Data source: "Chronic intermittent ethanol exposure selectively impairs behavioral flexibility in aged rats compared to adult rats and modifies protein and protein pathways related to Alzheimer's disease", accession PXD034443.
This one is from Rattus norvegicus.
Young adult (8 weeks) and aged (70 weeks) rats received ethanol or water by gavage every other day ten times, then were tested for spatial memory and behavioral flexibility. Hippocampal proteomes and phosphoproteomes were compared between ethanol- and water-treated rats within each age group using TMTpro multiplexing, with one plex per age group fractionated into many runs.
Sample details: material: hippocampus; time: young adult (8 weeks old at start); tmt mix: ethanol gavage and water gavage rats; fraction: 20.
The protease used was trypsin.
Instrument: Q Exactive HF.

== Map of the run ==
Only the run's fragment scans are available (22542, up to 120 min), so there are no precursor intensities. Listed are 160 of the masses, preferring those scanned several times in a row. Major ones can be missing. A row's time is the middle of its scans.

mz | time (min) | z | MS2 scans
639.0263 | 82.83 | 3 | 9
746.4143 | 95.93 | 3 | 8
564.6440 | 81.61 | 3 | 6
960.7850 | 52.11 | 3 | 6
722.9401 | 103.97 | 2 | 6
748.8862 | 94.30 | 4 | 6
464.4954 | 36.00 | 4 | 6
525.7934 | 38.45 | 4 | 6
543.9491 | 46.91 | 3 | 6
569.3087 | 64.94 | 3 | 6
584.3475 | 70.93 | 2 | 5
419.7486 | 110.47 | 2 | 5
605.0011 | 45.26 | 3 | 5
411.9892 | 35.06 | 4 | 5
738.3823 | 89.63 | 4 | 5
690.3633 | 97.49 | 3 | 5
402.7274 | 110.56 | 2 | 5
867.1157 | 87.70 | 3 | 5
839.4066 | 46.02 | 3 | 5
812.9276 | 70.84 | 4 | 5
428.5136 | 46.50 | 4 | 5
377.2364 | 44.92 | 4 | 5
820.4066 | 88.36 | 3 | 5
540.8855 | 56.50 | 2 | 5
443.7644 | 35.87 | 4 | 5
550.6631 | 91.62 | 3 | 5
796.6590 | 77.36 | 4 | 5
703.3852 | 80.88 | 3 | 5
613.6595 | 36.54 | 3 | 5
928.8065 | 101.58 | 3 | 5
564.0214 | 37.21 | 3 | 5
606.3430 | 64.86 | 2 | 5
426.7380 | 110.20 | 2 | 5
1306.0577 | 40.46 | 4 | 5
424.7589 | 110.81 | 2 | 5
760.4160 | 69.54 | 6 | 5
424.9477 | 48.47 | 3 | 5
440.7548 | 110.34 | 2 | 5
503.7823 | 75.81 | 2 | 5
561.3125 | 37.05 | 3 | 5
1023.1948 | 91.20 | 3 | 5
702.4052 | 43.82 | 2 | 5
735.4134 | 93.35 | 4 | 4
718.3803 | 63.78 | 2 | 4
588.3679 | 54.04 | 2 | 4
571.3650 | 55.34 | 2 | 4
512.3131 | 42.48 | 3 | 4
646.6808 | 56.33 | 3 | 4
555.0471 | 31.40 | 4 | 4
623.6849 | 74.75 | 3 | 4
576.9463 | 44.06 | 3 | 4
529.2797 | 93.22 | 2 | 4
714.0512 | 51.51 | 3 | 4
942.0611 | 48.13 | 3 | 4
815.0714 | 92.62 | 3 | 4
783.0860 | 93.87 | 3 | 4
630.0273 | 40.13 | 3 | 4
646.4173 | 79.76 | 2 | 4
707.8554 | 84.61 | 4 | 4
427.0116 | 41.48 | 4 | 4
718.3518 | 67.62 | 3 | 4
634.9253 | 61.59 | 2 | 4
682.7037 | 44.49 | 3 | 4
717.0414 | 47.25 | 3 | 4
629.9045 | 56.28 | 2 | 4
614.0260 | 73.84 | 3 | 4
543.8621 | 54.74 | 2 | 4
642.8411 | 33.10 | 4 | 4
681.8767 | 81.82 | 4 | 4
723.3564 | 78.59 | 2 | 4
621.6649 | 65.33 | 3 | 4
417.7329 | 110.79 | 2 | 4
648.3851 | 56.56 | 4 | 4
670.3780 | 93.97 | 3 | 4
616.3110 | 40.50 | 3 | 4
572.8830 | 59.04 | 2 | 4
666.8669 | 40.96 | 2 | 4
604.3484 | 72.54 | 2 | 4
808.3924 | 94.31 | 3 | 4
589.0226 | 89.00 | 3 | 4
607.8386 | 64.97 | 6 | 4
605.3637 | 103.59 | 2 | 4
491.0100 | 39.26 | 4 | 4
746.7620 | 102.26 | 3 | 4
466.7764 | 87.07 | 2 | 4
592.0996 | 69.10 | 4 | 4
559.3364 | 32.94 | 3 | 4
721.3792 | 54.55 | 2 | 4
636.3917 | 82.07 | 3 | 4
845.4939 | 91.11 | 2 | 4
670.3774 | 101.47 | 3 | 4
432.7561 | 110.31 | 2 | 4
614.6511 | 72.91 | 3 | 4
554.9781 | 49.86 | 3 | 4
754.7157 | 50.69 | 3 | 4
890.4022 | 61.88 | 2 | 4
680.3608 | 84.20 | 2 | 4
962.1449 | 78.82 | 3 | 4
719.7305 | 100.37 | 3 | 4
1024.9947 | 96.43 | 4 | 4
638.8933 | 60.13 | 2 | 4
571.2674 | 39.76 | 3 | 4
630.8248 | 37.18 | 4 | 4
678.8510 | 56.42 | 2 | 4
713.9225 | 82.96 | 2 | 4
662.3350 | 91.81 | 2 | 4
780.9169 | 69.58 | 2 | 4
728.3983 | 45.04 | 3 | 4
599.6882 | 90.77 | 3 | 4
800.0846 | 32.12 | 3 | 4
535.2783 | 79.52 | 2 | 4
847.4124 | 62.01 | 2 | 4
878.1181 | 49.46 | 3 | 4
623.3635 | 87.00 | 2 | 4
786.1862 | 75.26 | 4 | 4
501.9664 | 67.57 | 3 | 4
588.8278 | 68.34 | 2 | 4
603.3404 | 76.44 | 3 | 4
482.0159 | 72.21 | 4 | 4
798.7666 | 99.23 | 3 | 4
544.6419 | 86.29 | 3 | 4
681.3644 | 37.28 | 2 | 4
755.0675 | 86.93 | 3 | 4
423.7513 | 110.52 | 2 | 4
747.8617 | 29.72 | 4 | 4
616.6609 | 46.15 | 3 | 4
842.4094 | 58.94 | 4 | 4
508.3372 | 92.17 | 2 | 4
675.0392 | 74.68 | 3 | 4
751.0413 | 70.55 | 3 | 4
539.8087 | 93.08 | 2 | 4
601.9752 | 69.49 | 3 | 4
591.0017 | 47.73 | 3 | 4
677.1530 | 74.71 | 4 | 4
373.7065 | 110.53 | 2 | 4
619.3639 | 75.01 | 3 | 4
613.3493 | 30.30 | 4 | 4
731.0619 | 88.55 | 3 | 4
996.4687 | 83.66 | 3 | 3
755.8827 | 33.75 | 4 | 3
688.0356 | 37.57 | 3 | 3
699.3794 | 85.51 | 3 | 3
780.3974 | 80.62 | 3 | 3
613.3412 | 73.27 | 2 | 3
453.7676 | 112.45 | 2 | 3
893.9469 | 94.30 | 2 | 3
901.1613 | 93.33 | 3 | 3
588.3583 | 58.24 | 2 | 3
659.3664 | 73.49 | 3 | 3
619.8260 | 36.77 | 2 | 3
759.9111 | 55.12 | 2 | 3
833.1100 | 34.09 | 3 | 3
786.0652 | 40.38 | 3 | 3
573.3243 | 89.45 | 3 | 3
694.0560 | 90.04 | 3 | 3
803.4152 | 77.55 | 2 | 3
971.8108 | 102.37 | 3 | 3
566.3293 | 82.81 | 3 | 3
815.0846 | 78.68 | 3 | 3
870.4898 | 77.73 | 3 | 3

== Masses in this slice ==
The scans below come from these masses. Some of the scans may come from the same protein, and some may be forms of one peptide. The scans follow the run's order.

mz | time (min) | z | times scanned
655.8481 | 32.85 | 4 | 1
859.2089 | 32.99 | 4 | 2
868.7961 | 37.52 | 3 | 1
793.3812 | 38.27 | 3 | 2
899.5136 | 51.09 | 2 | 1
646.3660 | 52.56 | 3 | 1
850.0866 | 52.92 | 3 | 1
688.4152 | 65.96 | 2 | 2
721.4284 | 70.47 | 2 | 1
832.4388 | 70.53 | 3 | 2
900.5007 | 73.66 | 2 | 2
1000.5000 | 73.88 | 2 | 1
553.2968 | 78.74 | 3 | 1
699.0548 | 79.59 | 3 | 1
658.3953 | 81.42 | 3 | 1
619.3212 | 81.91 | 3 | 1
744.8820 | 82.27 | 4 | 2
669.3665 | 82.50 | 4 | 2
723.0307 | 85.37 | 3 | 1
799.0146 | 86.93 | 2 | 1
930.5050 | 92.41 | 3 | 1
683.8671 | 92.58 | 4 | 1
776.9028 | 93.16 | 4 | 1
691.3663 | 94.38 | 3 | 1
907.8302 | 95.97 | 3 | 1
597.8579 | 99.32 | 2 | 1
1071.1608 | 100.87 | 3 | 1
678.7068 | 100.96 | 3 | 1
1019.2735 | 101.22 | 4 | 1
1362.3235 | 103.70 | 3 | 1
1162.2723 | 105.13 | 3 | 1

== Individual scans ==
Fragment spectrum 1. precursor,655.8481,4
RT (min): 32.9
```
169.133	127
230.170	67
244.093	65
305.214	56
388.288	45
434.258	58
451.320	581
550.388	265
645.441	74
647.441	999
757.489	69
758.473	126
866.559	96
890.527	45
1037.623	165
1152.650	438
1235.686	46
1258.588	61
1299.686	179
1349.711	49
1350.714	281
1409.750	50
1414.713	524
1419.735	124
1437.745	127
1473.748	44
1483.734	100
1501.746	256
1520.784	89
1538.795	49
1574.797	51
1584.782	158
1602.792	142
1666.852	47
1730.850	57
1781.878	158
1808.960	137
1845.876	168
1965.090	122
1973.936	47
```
Peaks accounted for:
451.32,y1
550.39,y2
647.44,y3
890.53,y5
434.26,b1
866.56,b2
1037.62,b4
1152.65,b5
1299.69,b6
1414.71,b7
1501.75,b8
1602.79,b9
1730.85,b10
1845.88,b11
1973.94,b12
757.49,y4-H2O
758.47,y4-NH3
1235.69,b6-CH4SO
1350.71,b7-CH4SO
1437.75,b8-CH4SO
1483.73,b8-H2O
1538.80,b9-CH4SO
1584.78,b9-H2O
1666.85,b10-CH4SO
1781.88,b11-CH4SO
1473.75,a8
1574.80,a9
244.09,int. QD
305.21,tag ion
Top candidate: [TMTpro]-EK[TMTpro]GNDM[Oxidation]DSTQDQPVK[TMTpro] [confident]
Source protein: Glycylpeptide N-tetradecanoyltransferase 1 (Nmt1, Q8K1Q0)

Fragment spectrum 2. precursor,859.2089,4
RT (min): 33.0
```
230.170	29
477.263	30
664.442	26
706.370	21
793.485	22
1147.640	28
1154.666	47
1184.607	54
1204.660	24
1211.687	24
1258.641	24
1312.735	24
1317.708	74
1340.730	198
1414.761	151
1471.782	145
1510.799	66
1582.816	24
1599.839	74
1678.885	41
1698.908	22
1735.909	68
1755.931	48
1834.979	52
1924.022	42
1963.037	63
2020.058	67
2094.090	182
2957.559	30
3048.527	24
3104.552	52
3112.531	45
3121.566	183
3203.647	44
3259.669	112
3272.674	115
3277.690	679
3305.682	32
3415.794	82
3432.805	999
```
Peaks accounted for: no ion series assigned
Top candidate: no peptide assigned

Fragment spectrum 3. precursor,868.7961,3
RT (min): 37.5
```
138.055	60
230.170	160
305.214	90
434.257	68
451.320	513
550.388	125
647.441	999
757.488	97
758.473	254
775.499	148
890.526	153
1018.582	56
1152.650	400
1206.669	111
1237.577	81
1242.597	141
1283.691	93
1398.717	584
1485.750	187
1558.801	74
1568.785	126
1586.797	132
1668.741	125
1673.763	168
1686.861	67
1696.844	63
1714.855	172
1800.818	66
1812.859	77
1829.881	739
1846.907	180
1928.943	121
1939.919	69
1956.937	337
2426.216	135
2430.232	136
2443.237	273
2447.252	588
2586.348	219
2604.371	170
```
Relative to scan 1, this peptide measures about 16.00 Da lighter. The peaks in common include scan 1's b1, b5, y1, y2, y3 and y5. Moved by the same mass: that scan's b6 to 1283.69, b7 to 1398.72, b8 to 1485.75, b9 to 1586.80, b10 to 1714.86.
Peaks accounted for:
451.32,y1
550.39,y2
647.44,y3
775.50,y4
890.53,y5
1018.58,y6
1206.67,y8
434.26,b1
1152.65,b5
1283.69,b6
1398.72,b7
1485.75,b8
1586.80,b9
1714.86,b10
1829.88,b11
757.49,y4-H2O
758.47,y4-NH3
1568.79,b9-H2O
1696.84,b10-H2O
1812.86,b11-NH3
1939.92,b12-H2O
1558.80,a9
1686.86,a10
2604.37,precursor
305.21,tag ion
Top candidate: [TMTpro]-EK[TMTpro]GNDMDSTQDQPVK[TMTpro] [confident]
Source protein: Glycylpeptide N-tetradecanoyltransferase 1 (Nmt1, Q8K1Q0)

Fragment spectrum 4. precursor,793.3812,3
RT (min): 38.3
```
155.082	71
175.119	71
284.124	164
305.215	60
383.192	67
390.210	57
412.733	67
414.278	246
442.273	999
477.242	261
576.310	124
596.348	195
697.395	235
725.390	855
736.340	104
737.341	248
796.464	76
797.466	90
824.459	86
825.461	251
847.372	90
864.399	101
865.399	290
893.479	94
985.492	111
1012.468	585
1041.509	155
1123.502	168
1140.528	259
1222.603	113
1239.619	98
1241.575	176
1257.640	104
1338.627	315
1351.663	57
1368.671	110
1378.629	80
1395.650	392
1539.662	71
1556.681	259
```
Peaks accounted for:
175.12,y1
390.21,y3
477.24,y4
576.31,y5
736.34,y6
864.40,y7
442.27,b1
596.35,b3
725.39,b4
824.46,b5
412.73,b5++
1041.51,b7
1239.62,b9
847.37,y7-NH3
414.28,a1
697.40,a4
796.46,a5
155.08,int. PG
284.12,int. PGE
383.19,int. PGEV
305.22,tag ion
Top candidate: [TMTpro]-HPGEVC[Carbamidomethyl]GPTQFQC[Carbamidomethyl]VSTNR [confident]
Source protein: Heparan sulfate proteoglycan 2 (Hspg2, F1LTJ5)

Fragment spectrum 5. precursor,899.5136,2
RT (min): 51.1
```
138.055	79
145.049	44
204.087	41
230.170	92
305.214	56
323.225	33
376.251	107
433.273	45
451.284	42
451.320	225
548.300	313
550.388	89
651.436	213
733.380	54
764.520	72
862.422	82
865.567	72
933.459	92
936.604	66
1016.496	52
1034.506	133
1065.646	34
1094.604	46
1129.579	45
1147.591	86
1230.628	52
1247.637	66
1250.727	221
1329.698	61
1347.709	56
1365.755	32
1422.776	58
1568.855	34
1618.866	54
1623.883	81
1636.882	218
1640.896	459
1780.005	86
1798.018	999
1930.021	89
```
Peaks accounted for:
451.32,y1
550.39,y2
651.44,y3
764.52,y4
865.57,y5
936.60,y6
1065.65,y7
1250.73,y9
1365.76,y10
1422.78,y11
376.25,b1
433.27,b2
548.30,b3
733.38,b5
862.42,b6
933.46,b7
1034.51,b8
1147.59,b9
1347.71,b11
1016.50,b8-H2O
1129.58,b9-H2O
1230.63,b10-H2O
1329.70,b11-H2O
1798.02,precursor
305.21,tag ion
Top candidate: [TMTpro]-AGN[Deamidated]GQEATITVK[TMTpro] [confident]
Source protein: Heparan sulfate proteoglycan 2 (Hspg2, F1LTJ5)

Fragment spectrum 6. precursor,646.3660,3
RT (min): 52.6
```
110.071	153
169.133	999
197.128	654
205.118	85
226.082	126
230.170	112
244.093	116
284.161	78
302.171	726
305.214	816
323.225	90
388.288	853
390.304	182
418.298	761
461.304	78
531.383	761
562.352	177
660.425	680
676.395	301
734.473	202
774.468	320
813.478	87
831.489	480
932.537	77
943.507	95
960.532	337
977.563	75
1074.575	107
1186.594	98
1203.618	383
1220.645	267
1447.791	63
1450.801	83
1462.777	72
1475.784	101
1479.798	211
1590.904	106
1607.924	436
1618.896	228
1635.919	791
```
Peaks accounted for:
205.12,y2
302.17,y3
734.47,y4
977.56,y6
418.30,b1
531.38,b2
660.43,b3
774.47,b4
831.49,b5
960.53,b6
1074.58,b7
1203.62,b8
1635.92,b9
284.16,y3-H2O
813.48,b5-H2O
943.51,b6-NH3
1186.59,b8-NH3
1618.90,b9-NH3
390.30,a1
932.54,a6
1607.92,a9
169.13,int. PV-CO
197.13,int. PV
226.08,int. EN-H2O
244.09,int. EN
562.35,int. EK[TMTpro]
676.40,int. NEK[TMTpro]
305.21,tag ion
Top candidate: [TMTpro]-IIENGENEK[TMTpro]PVS [confident]
Source protein: Oligoribonuclease, mitochondrial (Rexo2, Q5U1X1)

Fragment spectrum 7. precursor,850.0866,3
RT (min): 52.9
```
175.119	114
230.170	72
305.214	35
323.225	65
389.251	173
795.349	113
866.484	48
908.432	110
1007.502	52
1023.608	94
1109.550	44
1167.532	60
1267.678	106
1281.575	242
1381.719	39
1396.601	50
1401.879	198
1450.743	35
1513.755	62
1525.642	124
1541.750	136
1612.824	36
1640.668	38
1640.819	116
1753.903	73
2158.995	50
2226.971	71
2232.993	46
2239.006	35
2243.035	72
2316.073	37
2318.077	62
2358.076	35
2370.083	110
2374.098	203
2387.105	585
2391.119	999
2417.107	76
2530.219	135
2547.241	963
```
Peaks accounted for:
175.12,y1
389.25,y3
795.35,y6
908.43,y7
1007.50,y8
1167.53,y9
1281.58,y10
1396.60,y11
1525.64,y12
1640.67,y13
1023.61,b4
1267.68,b6
1381.72,b7
1541.75,b8
1640.82,b9
1753.90,b10
2243.04,b14-H2O
1513.76,a8
1612.82,a9
305.21,tag ion
Top candidate: [TMTpro]-GNK[TMTpro]DEDNC[Carbamidomethyl]VIC[Carbamidomethyl]MDTIR [confident]
Source protein: E3 ubiquitin-protein ligase (Dtx3l, D3Z8X6)

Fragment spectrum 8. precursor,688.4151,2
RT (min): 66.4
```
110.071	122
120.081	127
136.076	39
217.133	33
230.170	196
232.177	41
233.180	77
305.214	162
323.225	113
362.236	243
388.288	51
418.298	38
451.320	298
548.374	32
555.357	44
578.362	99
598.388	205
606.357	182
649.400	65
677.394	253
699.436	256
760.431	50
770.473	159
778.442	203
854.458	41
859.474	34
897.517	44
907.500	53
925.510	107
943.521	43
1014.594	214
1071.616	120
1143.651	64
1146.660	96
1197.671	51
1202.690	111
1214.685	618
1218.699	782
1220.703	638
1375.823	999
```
Peaks accounted for:
451.32,y1
598.39,y2
699.44,y3
770.47,y4
1014.59,y6
362.24,b1
606.36,b3
677.39,b4
778.44,b5
925.51,b6
760.43,b5-H2O
907.50,b6-H2O
578.36,a3
649.40,a4
897.52,a6
1375.82,precursor
120.08,immonium F
305.21,tag ion
Top candidate: [TMTpro]-GPFATFK[TMTpro] [confident]
Source protein: WD repeat-containing protein 82 (Wdr82, M0R565)

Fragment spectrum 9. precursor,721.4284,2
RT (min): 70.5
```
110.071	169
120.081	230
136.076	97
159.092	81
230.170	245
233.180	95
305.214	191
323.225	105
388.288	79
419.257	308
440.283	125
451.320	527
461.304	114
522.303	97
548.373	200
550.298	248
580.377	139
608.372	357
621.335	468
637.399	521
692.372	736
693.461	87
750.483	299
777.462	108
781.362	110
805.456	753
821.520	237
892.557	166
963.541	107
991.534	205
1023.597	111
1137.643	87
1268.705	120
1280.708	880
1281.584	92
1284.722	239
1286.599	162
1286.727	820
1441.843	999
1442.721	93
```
Peaks accounted for:
451.32,y1
637.40,y2
750.48,y3
692.37,b4
805.46,b5
991.53,b6
777.46,a5
963.54,a6
1441.84,precursor
159.09,immonium W
305.21,tag ion
Top candidate: [TMTpro]-AQGMLWK[TMTpro] [doubtful]
Source protein: Similar to Sorting nexin 6 (TRAF4-associated factor 2) (Predicted), isoform CRA_b (RGD1560591_predicted, A6HZ73), if the peptide is right

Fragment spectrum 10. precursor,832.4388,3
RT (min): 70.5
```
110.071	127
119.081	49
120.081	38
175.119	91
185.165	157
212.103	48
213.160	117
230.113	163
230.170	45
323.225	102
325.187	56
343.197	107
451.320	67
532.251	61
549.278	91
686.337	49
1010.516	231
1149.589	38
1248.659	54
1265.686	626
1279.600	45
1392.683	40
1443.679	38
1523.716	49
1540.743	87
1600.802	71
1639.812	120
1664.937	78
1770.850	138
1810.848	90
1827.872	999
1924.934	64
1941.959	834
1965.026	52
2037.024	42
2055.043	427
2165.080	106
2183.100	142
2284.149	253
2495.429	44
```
Peaks accounted for:
175.12,y1
549.28,y4
686.34,y5
1010.52,y8
1265.69,y10
1540.74,y12
1639.81,y13
1770.85,y14
1827.87,y15
213.16,b2
532.25,y4-NH3
1149.59,y9-NH3
1248.66,y10-NH3
1523.72,y12-NH3
1810.85,y15-NH3
2037.02,y17-NH3
2165.08,y18-NH3
185.17,a2
212.10,int. PN
230.11,int. TQ
325.19,int. PQV
343.20,int. LTQ
110.07,immonium H
Top candidate: VLTQLLGMVC[Carbamidomethyl]DVRPQVHPNYR [confident]
Source protein: V-type proton ATPase subunit G (Atp6v1g2, F7EMR7)

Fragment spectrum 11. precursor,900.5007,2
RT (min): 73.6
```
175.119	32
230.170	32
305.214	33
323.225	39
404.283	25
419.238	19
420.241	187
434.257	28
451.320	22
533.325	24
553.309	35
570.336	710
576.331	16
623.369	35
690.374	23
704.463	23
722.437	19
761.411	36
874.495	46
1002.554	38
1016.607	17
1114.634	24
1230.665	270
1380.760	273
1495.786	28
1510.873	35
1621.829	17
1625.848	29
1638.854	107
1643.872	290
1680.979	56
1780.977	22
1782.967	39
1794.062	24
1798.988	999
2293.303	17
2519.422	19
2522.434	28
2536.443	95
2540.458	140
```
Peaks accounted for:
175.12,y1
570.34,y5
1380.76,y13
420.24,b1
576.33,b3
690.37,b4
761.41,b5
874.50,b6
1002.55,b7
1230.67,b9
553.31,y5-NH3
305.21,tag ion
Top candidate: [TMTpro]-N[Deamidated]GVNALQLDPALNR [confident]
Source protein: WD repeat-containing protein 48 (Wdr48, A6I3Y0)

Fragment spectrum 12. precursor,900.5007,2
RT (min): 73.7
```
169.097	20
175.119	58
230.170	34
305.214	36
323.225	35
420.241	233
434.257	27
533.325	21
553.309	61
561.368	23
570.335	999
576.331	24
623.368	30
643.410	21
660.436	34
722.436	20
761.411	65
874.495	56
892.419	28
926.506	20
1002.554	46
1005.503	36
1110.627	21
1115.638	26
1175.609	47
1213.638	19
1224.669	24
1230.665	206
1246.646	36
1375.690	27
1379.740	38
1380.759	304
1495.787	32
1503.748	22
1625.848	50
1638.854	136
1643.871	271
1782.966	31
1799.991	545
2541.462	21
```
The same precursor as scan 11 and at about the same time. Recurring here: that scan's b3, b5, b6, b7, b9, y1, y5 and y13.
Peaks accounted for:
175.12,y1
570.34,y5
926.51,y8
1110.63,y10
1224.67,y11
1380.76,y13
420.24,b1
576.33,b3
761.41,b5
874.50,b6
1002.55,b7
1115.64,b8
1230.67,b9
553.31,y5-NH3
1213.64,b9-NH3
1799.99,precursor
169.10,int. PA
305.21,tag ion
Top candidate: [TMTpro]-N[Deamidated]GVNALQLDPALNR [confident]
Source protein: WD repeat-containing protein 48 (Wdr48, A6I3Y0)

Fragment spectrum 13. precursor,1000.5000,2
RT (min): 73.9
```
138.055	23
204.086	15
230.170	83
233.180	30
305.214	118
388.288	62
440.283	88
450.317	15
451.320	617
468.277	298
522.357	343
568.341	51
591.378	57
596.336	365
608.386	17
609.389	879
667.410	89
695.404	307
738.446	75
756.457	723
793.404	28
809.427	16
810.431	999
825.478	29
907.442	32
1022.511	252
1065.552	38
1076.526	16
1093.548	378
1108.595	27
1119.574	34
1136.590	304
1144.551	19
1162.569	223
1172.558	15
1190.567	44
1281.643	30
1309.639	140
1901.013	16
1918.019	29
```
Peaks accounted for:
451.32,y1
522.36,y2
609.39,y3
756.46,y4
907.44,y5
1190.57,y8
468.28,b1
596.34,b2
695.40,b3
810.43,b4
1022.51,b6
1093.55,b7
591.38,y3-H2O
738.45,y4-H2O
1172.56,y8-H2O
793.40,b4-NH3
1076.53,b7-NH3
440.28,a1
568.34,a2
667.41,a3
1065.55,a7
305.21,tag ion
Top candidate: [TMTpro]-YQVDPDAC[Trioxidation]FSAK[TMTpro] [fairly confident]
Source protein: Non-selective voltage-gated ion channel VDAC1 (Vdac1, Q9Z2L0)

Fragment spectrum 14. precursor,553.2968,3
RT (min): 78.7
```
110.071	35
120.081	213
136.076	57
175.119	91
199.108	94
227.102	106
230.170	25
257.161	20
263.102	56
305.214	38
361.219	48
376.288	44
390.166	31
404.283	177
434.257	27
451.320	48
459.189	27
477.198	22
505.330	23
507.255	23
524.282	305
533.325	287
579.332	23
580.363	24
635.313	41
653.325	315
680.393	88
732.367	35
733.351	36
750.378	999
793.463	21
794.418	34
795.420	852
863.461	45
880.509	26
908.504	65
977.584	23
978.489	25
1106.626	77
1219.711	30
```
Peaks accounted for:
175.12,y1
361.22,y3
524.28,y4
653.33,y5
750.38,y6
863.46,y7
978.49,y8
404.28,b1
533.33,b2
680.39,b3
795.42,b4
908.50,b5
257.16,y2-NH3
507.26,y4-NH3
635.31,y5-H2O
732.37,y6-H2O
733.35,y6-NH3
376.29,a1
505.33,a2
880.51,a5
199.11,int. PE-CO
227.10,int. PE
263.10,int. FD
390.17,int. PEY
477.20,int. PEYS
120.08,immonium F
136.08,immonium Y
305.21,tag ion
Top candidate: [TMTpro]-VEFDLPEYSVR [confident]
Source protein: Sorting nexin-30 (Snx30, A0ABK0LGZ3)

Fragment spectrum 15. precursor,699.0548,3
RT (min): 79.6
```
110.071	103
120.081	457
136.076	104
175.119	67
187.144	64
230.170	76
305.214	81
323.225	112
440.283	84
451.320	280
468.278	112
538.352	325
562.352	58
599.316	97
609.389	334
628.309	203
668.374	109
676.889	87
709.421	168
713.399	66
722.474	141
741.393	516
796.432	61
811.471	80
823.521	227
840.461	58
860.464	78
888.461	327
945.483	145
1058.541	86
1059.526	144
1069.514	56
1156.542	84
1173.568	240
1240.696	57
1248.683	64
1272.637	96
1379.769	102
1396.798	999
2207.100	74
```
Peaks accounted for:
451.32,y1
538.35,y2
609.39,y3
722.47,y4
823.52,y5
468.28,b1
628.31,b2
741.39,b3
888.46,b4
945.48,b5
1059.53,b6
1173.57,b7
1272.64,b8
1156.54,b7-NH3
440.28,a1
713.40,a3
860.46,a4
120.08,immonium F
136.08,immonium Y
305.21,tag ion
Top candidate: [TMTpro]-YC[Carbamidomethyl]LFGNNVTLASK[TMTpro] [confident]
Source protein: Guanylate cyclase soluble subunit alpha-2 (Gucy1a2, Q9WVI4)

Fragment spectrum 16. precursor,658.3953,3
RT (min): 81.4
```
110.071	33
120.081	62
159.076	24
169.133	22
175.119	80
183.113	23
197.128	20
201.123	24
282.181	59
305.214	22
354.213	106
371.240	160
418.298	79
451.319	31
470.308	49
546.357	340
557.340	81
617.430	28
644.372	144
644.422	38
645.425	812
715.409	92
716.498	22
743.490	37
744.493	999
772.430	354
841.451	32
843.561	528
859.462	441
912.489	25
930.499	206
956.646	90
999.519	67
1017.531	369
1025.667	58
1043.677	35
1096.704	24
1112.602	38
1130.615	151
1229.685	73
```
Peaks accounted for:
175.12,y1
371.24,y3
470.31,y4
557.34,y5
644.37,y6
715.41,y7
772.43,y8
859.46,y9
930.50,y10
1017.53,y11
1130.62,y12
1229.69,y13
418.30,b1
546.36,b2
645.43,b3
744.49,b4
843.56,b5
956.65,b6
1043.68,b7
354.21,y3-NH3
841.45,y9-H2O
912.49,y10-H2O
999.52,y11-H2O
1112.60,y12-H2O
1025.67,b7-H2O
1096.70,b8-H2O
617.43,a3
716.50,a4
159.08,int. SA
169.13,int. VP-CO
183.11,int. LS-H2O
197.13,int. VP
201.12,int. LS
305.21,tag ion
Top candidate: [TMTpro]-IQVVVLSASGASSVPVR [confident]
Source protein: Heparan sulfate proteoglycan 2 (Hspg2, F1LTJ5)

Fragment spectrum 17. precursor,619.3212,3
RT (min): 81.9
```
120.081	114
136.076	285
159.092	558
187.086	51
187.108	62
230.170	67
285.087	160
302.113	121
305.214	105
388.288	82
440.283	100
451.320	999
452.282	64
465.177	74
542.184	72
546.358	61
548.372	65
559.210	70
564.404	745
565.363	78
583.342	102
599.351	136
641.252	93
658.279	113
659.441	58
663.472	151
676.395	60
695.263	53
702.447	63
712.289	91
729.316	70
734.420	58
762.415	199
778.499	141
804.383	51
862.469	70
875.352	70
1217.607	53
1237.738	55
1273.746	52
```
Peaks accounted for:
451.32,y1
564.40,y2
663.47,y3
778.50,y4
559.21,b5
658.28,b6
729.32,b7
542.18,b5-NH3
641.25,b6-NH3
712.29,b7-NH3
875.35,b8-NH3
302.11,int. WD
465.18,int. YWD
136.08,immonium Y
159.09,immonium W
305.21,tag ion
Top candidate: DTNNNVAYWDVLK[TMTpro] [confident]
Source protein: WD repeat-containing protein 48 (Wdr48, A6I3Y0)

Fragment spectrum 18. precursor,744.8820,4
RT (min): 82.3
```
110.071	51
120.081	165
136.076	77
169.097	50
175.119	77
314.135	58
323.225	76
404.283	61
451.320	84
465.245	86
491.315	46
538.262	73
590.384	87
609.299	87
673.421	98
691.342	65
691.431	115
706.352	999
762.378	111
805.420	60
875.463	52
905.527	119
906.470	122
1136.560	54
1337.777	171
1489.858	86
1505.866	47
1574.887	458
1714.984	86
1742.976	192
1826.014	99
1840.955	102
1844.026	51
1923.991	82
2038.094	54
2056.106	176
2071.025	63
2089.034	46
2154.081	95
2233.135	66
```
Peaks accounted for:
175.12,y1
538.26,y4
609.30,y5
706.35,y6
805.42,y7
906.47,y8
1136.56,y10
404.28,b1
491.32,b2
590.38,b3
691.43,b4
905.53,b6
1337.78,b9
1505.87,b11
1840.96,b14
2089.03,y19-H3PO4
673.42,b4-H2O
1574.89,b12-H3PO4
1742.98,b14-H3PO4
1844.03,b15-H3PO4
1923.99,b15-H2O
2154.08,b17-H2O
169.10,int. PA
120.08,immonium F
136.08,immonium Y
Top candidate: [TMTpro]-VSVTVDYIRPAS[Phospho]PATETVPAFSER [fairly confident]
Source protein: Staphylococcal nuclease domain-containing protein 1 (Snd1, Q66X93)

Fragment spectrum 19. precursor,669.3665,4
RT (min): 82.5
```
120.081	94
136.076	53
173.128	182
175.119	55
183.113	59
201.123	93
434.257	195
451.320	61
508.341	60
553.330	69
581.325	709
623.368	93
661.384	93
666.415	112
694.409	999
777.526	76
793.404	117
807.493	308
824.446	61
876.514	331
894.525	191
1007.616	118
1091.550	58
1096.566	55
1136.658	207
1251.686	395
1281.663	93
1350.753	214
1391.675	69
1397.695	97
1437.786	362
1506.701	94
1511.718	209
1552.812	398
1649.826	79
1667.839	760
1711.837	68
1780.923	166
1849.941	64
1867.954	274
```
Peaks accounted for:
175.12,y1
777.53,y4
1136.66,y7
1251.69,y8
1350.75,y9
1437.79,y10
1552.81,y11
1780.92,y13
1867.95,y14
434.26,b1
581.33,b2
694.41,b3
807.49,b4
894.53,b5
1007.62,b6
1667.84,b12
1849.94,y14-H2O
876.51,b5-H2O
1649.83,b12-H2O
553.33,a2
666.42,a3
173.13,int. LS-CO
183.11,int. LS-H2O
201.12,int. LS
120.08,immonium F
Top candidate: [TMTpro]-EFLLSLDDSVDETEAVK[TMTpro]R [confident]
Source protein: Arsenite-resistance protein 2 (Srrt, A0A8I6AM26)

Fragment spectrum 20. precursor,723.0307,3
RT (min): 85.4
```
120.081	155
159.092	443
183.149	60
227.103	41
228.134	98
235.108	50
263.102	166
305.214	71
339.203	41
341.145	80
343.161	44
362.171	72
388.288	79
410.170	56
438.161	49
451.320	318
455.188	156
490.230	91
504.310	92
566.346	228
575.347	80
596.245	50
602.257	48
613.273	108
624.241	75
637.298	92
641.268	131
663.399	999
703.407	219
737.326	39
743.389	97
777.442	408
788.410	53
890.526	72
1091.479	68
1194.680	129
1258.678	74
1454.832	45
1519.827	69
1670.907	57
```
Peaks accounted for:
451.32,y1
566.35,y2
663.40,y3
777.44,y4
890.53,y5
263.10,b2
362.17,b3
490.23,b4
637.30,b5
1091.48,b9
235.11,a2
227.10,int. PE
228.13,int. VQ
341.15,int. PEN
343.16,int. DVQ
455.19,int. PENN
641.27,int. PENNW
120.08,immonium F
159.09,immonium W
305.21,tag ion
Top candidate: FDVQFPENNWINPDK[TMTpro] [confident]
Source protein: DnaJ homolog subfamily A member 2 (Dnaja2, O35824)

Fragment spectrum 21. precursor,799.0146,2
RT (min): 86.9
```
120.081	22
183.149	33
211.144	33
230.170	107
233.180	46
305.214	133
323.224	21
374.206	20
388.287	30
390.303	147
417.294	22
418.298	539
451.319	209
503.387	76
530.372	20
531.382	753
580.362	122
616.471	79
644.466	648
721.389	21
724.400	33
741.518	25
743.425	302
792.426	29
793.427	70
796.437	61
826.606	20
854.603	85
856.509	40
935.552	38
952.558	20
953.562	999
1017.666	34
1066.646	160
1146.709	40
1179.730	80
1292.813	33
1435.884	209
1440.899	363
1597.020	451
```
Peaks accounted for:
451.32,y1
580.36,y2
743.43,y3
856.51,y4
953.56,y5
1066.65,y6
1179.73,y7
418.30,b1
531.38,b2
644.47,b3
741.52,b4
854.60,b5
1017.67,b6
1146.71,b7
935.55,y5-H2O
390.30,a1
503.39,a2
616.47,a3
826.61,a5
1597.02,precursor
183.15,int. IP-CO
211.14,int. IP
374.21,int. PIY
305.21,tag ion
Top candidate: [TMTpro]-LIIPIYEK[TMTpro] [confident]
Source protein: Dedicator of cytokinesis 9 (Dock9, F1LSM8)

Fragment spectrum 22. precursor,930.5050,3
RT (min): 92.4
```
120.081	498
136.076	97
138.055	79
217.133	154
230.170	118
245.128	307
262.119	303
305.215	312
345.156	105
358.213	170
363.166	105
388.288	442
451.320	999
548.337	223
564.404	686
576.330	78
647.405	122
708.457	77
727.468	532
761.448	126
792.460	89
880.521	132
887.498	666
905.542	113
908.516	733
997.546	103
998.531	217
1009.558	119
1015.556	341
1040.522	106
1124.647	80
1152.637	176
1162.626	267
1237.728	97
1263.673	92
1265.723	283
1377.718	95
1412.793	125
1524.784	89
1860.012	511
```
Peaks accounted for:
451.32,y1
564.40,y2
727.47,y3
887.50,y4
1015.56,y5
1162.63,y6
1263.67,y7
1377.72,y8
1524.78,y9
262.12,b2
908.52,b5
1152.64,b7
1265.72,b8
1412.79,b9
998.53,y5-NH3
880.52,a5
1124.65,a7
1237.73,a8
217.13,int. PF-CO
245.13,int. PF
345.16,int. FNT-H2O
358.21,int. PFI
363.17,int. FNT
548.34,int. DK[TMTpro]
647.41,int. VDK[TMTpro]
761.45,int. NVDK[TMTpro]
792.46,int. DK[TMTpro]PF
120.08,immonium F
136.08,immonium Y
305.22,tag ion
Top candidate: FNVDK[TMTpro]PFIFNTFQC[Carbamidomethyl]YLK[TMTpro] [confident]
Source protein: Proline dehydrogenase (Prodh, F1MAR6)

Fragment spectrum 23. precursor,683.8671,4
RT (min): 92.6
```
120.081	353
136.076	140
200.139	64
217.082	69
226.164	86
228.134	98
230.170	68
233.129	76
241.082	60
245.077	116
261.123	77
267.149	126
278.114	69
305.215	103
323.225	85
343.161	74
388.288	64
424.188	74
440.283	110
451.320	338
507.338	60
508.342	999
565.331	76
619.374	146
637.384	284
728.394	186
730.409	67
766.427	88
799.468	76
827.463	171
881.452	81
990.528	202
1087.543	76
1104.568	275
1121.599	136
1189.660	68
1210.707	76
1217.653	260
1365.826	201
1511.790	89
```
Peaks accounted for:
451.32,y1
226.16,y1++
508.34,y2
637.38,y3
766.43,y4
881.45,y5
1121.60,b6
1511.79,b9
619.37,y3-H2O
200.14,int. NI-CO
217.08,int. DE-CO
228.13,int. NI
233.13,int. PY-CO
245.08,int. DE
261.12,int. PY
278.11,int. YN
343.16,int. GGLD
424.19,int. PYY
120.08,immonium F
136.08,immonium Y
305.22,tag ion
Top candidate: [TMTpro]-FFPYYVYNIIGGLDEEGK[TMTpro] [fairly confident]
Source protein: a variant or close relative of Proteasome subunit beta type-1 (Psmb1, P18421)

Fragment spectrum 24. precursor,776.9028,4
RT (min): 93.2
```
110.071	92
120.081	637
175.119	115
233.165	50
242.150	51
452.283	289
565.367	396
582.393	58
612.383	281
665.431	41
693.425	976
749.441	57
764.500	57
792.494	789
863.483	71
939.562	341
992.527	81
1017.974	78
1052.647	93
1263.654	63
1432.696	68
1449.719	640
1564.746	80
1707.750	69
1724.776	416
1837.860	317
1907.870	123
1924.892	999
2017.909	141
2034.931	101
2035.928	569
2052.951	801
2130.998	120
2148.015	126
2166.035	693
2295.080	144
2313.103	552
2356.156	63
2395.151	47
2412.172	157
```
Peaks accounted for:
175.12,y1
612.38,y5
749.44,y6
863.48,y7
992.53,y8
1263.65,y10
1449.72,y12
1564.75,y13
1724.78,y14
1837.86,y15
1924.89,y16
2052.95,y17
2166.04,y18
2313.10,y19
2412.17,y20
452.28,b1
565.37,b2
693.43,b3
792.49,b4
939.56,b5
1052.65,b6
2356.16,b17
1432.70,y12-NH3
1707.75,y14-NH3
1907.87,y16-NH3
2034.93,y17-H2O
2035.93,y17-NH3
1017.97,y17-H2O++
2148.02,y18-H2O
2295.08,y19-H2O
2395.15,y20-NH3
665.43,a3
764.50,a4
242.15,int. IQ
110.07,immonium H
120.08,immonium F
Top candidate: [TMTpro]-FIQVFLQSIC[Carbamidomethyl]DGERDENHPNLIR [confident]
Source protein: Glycolipid transfer protein (GLTP, B0BNM9)

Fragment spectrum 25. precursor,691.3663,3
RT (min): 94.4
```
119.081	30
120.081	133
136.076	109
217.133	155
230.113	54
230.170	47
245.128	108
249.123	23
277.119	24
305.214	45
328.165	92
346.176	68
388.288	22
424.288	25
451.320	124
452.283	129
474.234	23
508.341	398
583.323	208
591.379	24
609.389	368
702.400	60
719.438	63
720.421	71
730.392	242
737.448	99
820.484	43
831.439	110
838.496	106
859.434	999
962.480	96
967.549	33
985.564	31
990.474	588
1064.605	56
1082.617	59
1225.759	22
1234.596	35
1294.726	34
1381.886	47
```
Peaks accounted for:
451.32,y1
508.34,y2
609.39,y3
737.45,y4
838.50,y5
985.56,y6
1082.62,y7
452.28,b1
583.32,b2
730.39,b3
859.43,b4
990.47,b5
1234.60,b7
591.38,y3-H2O
719.44,y4-H2O
720.42,y4-NH3
820.48,y5-H2O
967.55,y6-H2O
1064.61,y7-H2O
424.29,a1
702.40,a3
831.44,a4
962.48,a5
217.13,int. PF-CO
230.11,int. TQ
245.13,int. PF
249.12,int. FT
277.12,int. FE
328.17,int. PFT-H2O
346.18,int. PFT
474.23,int. PFTQ
120.08,immonium F
305.21,tag ion
Top candidate: [TMTpro]-FMFEMPFTQTGK[TMTpro] [confident]
Source protein: Dedicator of cytokinesis 9 (Dock9, F1LSM8)

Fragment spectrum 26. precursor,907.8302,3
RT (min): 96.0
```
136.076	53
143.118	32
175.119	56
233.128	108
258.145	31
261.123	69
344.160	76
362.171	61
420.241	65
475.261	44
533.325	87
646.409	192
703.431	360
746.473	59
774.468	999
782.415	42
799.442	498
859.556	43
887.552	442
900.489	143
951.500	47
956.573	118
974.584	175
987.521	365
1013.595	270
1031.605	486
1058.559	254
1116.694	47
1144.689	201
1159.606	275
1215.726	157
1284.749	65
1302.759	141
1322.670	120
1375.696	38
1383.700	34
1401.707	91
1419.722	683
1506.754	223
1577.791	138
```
Peaks accounted for:
175.12,y1
475.26,y4
799.44,y7
900.49,y8
987.52,y9
1058.56,y10
1159.61,y11
1322.67,y12
1419.72,y13
1506.75,y14
1577.79,y15
420.24,b1
533.33,b2
646.41,b3
703.43,b4
774.47,b5
887.55,b6
974.58,b7
1031.61,b8
1144.69,b9
1215.73,b10
1302.76,b11
782.42,y7-NH3
1401.71,y13-H2O
956.57,b7-H2O
1013.60,b8-H2O
1284.75,b11-H2O
746.47,a5
859.56,a6
1116.69,a9
233.13,int. PY-CO
258.15,int. ISG
261.12,int. PY
344.16,int. PYT-H2O
362.17,int. PYT
136.08,immonium Y
Top candidate: [TMTpro]-DLLGAISGIASPYTASTPNINSVR [confident]
Source protein: Dedicator of cytokinesis 9 (Dock9, F1LSM8)

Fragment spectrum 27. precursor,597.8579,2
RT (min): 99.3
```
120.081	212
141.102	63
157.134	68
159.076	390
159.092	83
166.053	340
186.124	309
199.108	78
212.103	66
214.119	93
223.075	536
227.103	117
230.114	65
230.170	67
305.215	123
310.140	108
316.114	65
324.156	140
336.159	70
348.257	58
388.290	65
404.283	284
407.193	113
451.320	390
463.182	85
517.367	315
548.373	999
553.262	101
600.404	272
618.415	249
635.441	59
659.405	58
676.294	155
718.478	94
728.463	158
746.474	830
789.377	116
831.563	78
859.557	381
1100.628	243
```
Peaks accounted for:
166.05,y1
223.08,y2
336.16,y3
404.28,b1
517.37,b2
618.42,b3
746.47,b4
859.56,b5
159.08,y2-CH4SO
600.40,b3-H2O
728.46,b4-H2O
718.48,a4
831.56,a5
212.10,int. TQ-H2O
230.11,int. TQ
305.22,tag ion
Top candidate: [TMTpro]-VLTQLLGM[Oxidation] [confident]
Source protein: V-type proton ATPase subunit G (Atp6v1g2, F7EMR7)

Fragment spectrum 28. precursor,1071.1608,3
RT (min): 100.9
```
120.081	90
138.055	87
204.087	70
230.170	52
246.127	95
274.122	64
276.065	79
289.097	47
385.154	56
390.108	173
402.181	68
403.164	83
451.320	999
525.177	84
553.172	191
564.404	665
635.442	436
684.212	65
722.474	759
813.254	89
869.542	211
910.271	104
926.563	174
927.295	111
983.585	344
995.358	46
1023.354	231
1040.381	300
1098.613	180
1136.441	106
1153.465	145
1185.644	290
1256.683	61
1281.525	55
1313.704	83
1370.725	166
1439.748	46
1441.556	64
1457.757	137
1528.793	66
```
Peaks accounted for:
451.32,y1
564.40,y2
635.44,y3
722.47,y4
869.54,y5
926.56,y6
983.59,y7
1098.61,y8
1185.64,y9
1256.68,y10
1313.70,y11
1370.73,y12
1457.76,y13
1528.79,y14
276.07,b2
390.11,b3
553.17,b4
684.21,b5
813.25,b6
927.30,b7
1040.38,b8
1153.47,b9
1281.53,b10
1441.56,b11
1439.75,y13-H2O
910.27,b7-NH3
1023.35,b8-NH3
1136.44,b9-NH3
525.18,a4
246.13,int. C[Carbamidomethyl]I-CO
274.12,int. C[Carbamidomethyl]I
289.10,int. QC[Carbamidomethyl]
385.15,int. C[Carbamidomethyl]IE-H2O
402.18,int. LQC[Carbamidomethyl]
403.16,int. C[Carbamidomethyl]IE
120.08,immonium F
Top candidate: C[Carbamidomethyl]DNYMENLLQC[Carbamidomethyl]IEASGGASDGGFSAIK[TMTpro] [confident]
Source protein: Proline dehydrogenase (Prodh, F1MAR6)

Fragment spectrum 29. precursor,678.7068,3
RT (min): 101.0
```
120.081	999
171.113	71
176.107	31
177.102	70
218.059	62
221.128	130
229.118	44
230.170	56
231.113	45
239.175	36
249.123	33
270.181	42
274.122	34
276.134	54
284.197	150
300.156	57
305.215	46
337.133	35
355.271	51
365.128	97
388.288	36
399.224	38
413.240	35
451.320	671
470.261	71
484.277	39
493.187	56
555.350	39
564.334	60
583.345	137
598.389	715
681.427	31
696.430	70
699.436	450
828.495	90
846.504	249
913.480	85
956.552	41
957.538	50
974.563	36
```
Peaks accounted for:
451.32,y1
598.39,y2
699.44,y3
846.50,y4
974.56,y5
171.11,b2
284.20,b3
583.35,b6
696.43,b7
913.48,b9
681.43,y3-H2O
828.50,y4-H2O
956.55,y5-H2O
957.54,y5-NH3
555.35,a6
218.06,int. C[Carbamidomethyl]G
221.13,int. FT-CO
229.12,int. VE
231.11,int. FT-H2O
249.12,int. FT
270.18,int. GLV
274.12,int. LC[Carbamidomethyl]
276.13,int. FQ
300.16,int. VEA
365.13,int. C[Carbamidomethyl]GF
399.22,int. GLVE
413.24,int. LVEA
493.19,int. C[Carbamidomethyl]GFQ
120.08,immonium F
305.22,tag ion
Top candidate: IGLVEALC[Carbamidomethyl]GFQFTFK[TMTpro] [confident]
Source protein: DnaJ homolog subfamily A member 2 (Dnaja2, O35824)

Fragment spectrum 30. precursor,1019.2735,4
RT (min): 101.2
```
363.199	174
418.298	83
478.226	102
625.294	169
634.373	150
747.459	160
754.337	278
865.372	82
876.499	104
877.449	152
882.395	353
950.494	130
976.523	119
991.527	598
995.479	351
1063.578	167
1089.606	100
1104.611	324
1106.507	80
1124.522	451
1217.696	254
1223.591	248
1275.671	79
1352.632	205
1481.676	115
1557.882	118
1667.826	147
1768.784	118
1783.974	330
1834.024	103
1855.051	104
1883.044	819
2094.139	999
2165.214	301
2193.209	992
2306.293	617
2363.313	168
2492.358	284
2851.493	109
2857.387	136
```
Peaks accounted for:
363.20,y3
478.23,y4
625.29,y5
754.34,y6
882.40,y7
995.48,y8
1124.52,y9
1223.59,y10
1352.63,y11
1481.68,y12
1768.78,y15
2857.39,y25
418.30,b1
634.37,b3
747.46,b4
876.50,b5
991.53,b6
1104.61,b7
1217.70,b8
1557.88,b11
1783.97,b13
1883.04,b14
2094.14,b16
2193.21,b17
2306.29,b18
2363.31,b19
2492.36,b20
2851.49,b23
865.37,y7-NH3
1106.51,y9-H2O
1855.05,a14
2165.21,a17
Top candidate: [TMTpro]-LSELEDLLPSRPEVPNVIGETEEVELQEFDSTR [confident]
Source protein: DnaJ homolog subfamily A member 2 (Dnaja2, O35824)

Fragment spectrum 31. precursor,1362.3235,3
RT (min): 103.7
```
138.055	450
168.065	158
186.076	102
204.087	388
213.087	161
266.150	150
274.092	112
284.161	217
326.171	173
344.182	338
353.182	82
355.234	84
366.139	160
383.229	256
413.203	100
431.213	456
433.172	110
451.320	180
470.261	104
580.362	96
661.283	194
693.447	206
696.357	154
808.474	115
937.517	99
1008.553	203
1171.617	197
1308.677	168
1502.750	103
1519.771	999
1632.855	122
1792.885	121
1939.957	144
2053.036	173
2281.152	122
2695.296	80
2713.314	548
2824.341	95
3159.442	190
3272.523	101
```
Peaks accounted for:
451.32,y1
580.36,y2
693.45,y3
808.47,y4
937.52,y5
1008.55,y6
1171.62,y7
1308.68,y8
1519.77,y10
1632.86,y11
1792.89,y12
1939.96,y13
2053.04,y14
2281.15,y16
2713.31,y20
3159.44,y24
3272.52,y25
344.18,b3
431.21,b4
1502.75,y10-NH3
2695.30,y20-H2O
2824.34,y21-H2O
213.09,b2-H2O
326.17,b3-H2O
413.20,b4-H2O
696.36,b7-H2O
266.15,int. PSV-H2O
284.16,int. PSV
383.23,int. PSVV
433.17,int. PGYD
661.28,int. PGYDLD
Top candidate: [Acetyl]-STLSPSVVISDDEPGYDLDLFC[Carbamidomethyl]IPNHYAEDLEK[TMTpro] [confident]
Source protein: Hypoxanthine-guanine phosphoribosyltransferase (Hprt1, P27605)

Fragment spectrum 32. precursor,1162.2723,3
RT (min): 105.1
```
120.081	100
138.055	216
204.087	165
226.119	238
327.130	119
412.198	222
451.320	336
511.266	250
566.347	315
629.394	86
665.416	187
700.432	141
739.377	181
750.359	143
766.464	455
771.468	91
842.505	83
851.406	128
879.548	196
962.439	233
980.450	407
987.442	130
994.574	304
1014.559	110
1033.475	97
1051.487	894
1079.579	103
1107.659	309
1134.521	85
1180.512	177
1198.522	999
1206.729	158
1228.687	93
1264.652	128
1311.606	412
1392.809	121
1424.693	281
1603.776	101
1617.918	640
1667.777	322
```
Peaks accounted for:
451.32,y1
566.35,y2
665.42,y3
766.46,y4
879.55,y5
994.57,y6
1107.66,y7
1206.73,y8
1392.81,y9
1617.92,y11
750.36,b5
851.41,b6
980.45,b7
1051.49,b8
1198.52,b9
1311.61,b10
1424.69,b11
1667.78,b13
962.44,b7-H2O
1033.48,b8-H2O
1134.52,b9-CH4SO
1180.51,b9-H2O
1603.78,b13-CH4SO
226.12,int. PQ
412.20,int. PQW
511.27,int. VPQW
739.38,int. PQWVID
Top candidate: [TMTpro]-DSGGETEAM[Oxidation]LLNETVPQWVIDITVDK[TMTpro] [confident]
Source protein: WD repeat-containing protein 48 (Wdr48, A6I3Y0)

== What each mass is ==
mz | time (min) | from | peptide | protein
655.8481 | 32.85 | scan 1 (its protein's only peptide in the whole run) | [TMTpro]-EK[TMTpro]GNDM[Oxidation]DSTQDQPVK[TMTpro] | Nmt1 (rests on one peptide)
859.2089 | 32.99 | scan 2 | not assigned | -
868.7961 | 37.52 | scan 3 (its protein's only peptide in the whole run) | [TMTpro]-EK[TMTpro]GNDMDSTQDQPVK[TMTpro] | Nmt1 (rests on one peptide)
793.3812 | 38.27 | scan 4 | [TMTpro]-HPGEVC[Carbamidomethyl]GPTQFQC[Carbamidomethyl]VSTNR | Hspg2
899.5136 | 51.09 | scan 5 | [TMTpro]-AGN[Deamidated]GQEATITVK[TMTpro] | Hspg2
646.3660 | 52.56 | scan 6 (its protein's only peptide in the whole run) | [TMTpro]-IIENGENEK[TMTpro]PVS | Rexo2 (rests on one peptide)
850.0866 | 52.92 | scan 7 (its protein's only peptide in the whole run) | [TMTpro]-GNK[TMTpro]DEDNC[Carbamidomethyl]VIC[Carbamidomethyl]MDTIR | Dtx3l (rests on one peptide)
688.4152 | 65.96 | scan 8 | [TMTpro]-GPFATFK[TMTpro] | Wdr82
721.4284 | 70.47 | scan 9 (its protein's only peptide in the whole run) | [TMTpro]-AQGMLWK[TMTpro] (only a guess) | Similar to Sorting nexin 6 (TRAF4-associated factor 2) (Predicted), isoform CRA_b (A6HZ73), if the peptide is right (rests on one peptide)
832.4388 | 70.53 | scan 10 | VLTQLLGMVC[Carbamidomethyl]DVRPQVHPNYR | Atp6v1g2
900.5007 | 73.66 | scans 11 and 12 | [TMTpro]-N[Deamidated]GVNALQLDPALNR | Wdr48
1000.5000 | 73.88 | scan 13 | [TMTpro]-YQVDPDAC[Trioxidation]FSAK[TMTpro] | Vdac1
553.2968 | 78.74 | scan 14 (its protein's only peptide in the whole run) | [TMTpro]-VEFDLPEYSVR | Snx30 (rests on one peptide)
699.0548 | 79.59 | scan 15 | [TMTpro]-YC[Carbamidomethyl]LFGNNVTLASK[TMTpro] | Gucy1a2
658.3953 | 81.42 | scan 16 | [TMTpro]-IQVVVLSASGASSVPVR | Hspg2
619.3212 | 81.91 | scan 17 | DTNNNVAYWDVLK[TMTpro] | Wdr48
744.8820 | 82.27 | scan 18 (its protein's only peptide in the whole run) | [TMTpro]-VSVTVDYIRPAS[Phospho]PATETVPAFSER | Snd1 (rests on one peptide)
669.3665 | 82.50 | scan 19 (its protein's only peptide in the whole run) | [TMTpro]-EFLLSLDDSVDETEAVK[TMTpro]R | Srrt (rests on one peptide)
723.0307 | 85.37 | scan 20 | FDVQFPENNWINPDK[TMTpro] | Dnaja2
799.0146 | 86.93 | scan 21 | [TMTpro]-LIIPIYEK[TMTpro] | Dock9
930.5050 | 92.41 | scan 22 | FNVDK[TMTpro]PFIFNTFQC[Carbamidomethyl]YLK[TMTpro] | Prodh
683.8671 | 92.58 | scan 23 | [TMTpro]-FFPYYVYNIIGGLDEEGK[TMTpro] | a variant or close relative of Psmb1
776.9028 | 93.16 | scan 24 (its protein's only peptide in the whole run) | [TMTpro]-FIQVFLQSIC[Carbamidomethyl]DGERDENHPNLIR | GLTP (rests on one peptide)
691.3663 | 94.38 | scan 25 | [TMTpro]-FMFEMPFTQTGK[TMTpro] | Dock9
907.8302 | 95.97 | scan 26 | [TMTpro]-DLLGAISGIASPYTASTPNINSVR | Dock9
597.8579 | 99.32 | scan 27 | [TMTpro]-VLTQLLGM[Oxidation] | Atp6v1g2
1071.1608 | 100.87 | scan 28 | C[Carbamidomethyl]DNYMENLLQC[Carbamidomethyl]IEASGGASDGGFSAIK[TMTpro] | Prodh
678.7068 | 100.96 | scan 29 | IGLVEALC[Carbamidomethyl]GFQFTFK[TMTpro] | Dnaja2
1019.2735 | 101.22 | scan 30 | [TMTpro]-LSELEDLLPSRPEVPNVIGETEEVELQEFDSTR | Dnaja2
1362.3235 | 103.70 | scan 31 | [Acetyl]-STLSPSVVISDDEPGYDLDLFC[Carbamidomethyl]IPNHYAEDLEK[TMTpro] | Hprt1
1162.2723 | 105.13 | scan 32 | [TMTpro]-DSGGETEAM[Oxidation]LLNETVPQWVIDITVDK[TMTpro] | Wdr48

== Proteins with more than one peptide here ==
- Scans 4, 5 and 16: 3 peptides of Heparan sulfate proteoglycan 2 (Hspg2, F1LTJ5). These scans cover residues 379-396, 2053-2069 and 2329-2340 of its 4408 residues.
- Scans 10 and 27: 2 peptides of V-type proton ATPase subunit G (Atp6v1g2, F7EMR7). These scans cover residues 95-115 of its 118 residues.
- Scans 11, 12, 17 and 32: 3 peptides of WD repeat-containing protein 48 (Wdr48, A6I3Y0). These scans cover residues 31-44, 379-391 and 532-557 of its 712 residues.
- Scans 20, 29 and 30: 3 peptides of DnaJ homolog subfamily A member 2 (Dnaja2, O35824). These scans cover residues 273-287 and 333-380 of its 412 residues.
- Scans 21, 25 and 26: 3 peptides of Dedicator of cytokinesis 9 (Dock9, F1LSM8). These scans cover residues 1222-1245, 1763-1770 and 1905-1916 of its 2116 residues.
- Scans 22 and 28: 2 peptides of Proline dehydrogenase (Prodh, F1MAR6). These scans cover residues 234-260 and 427-443 of its 626 residues.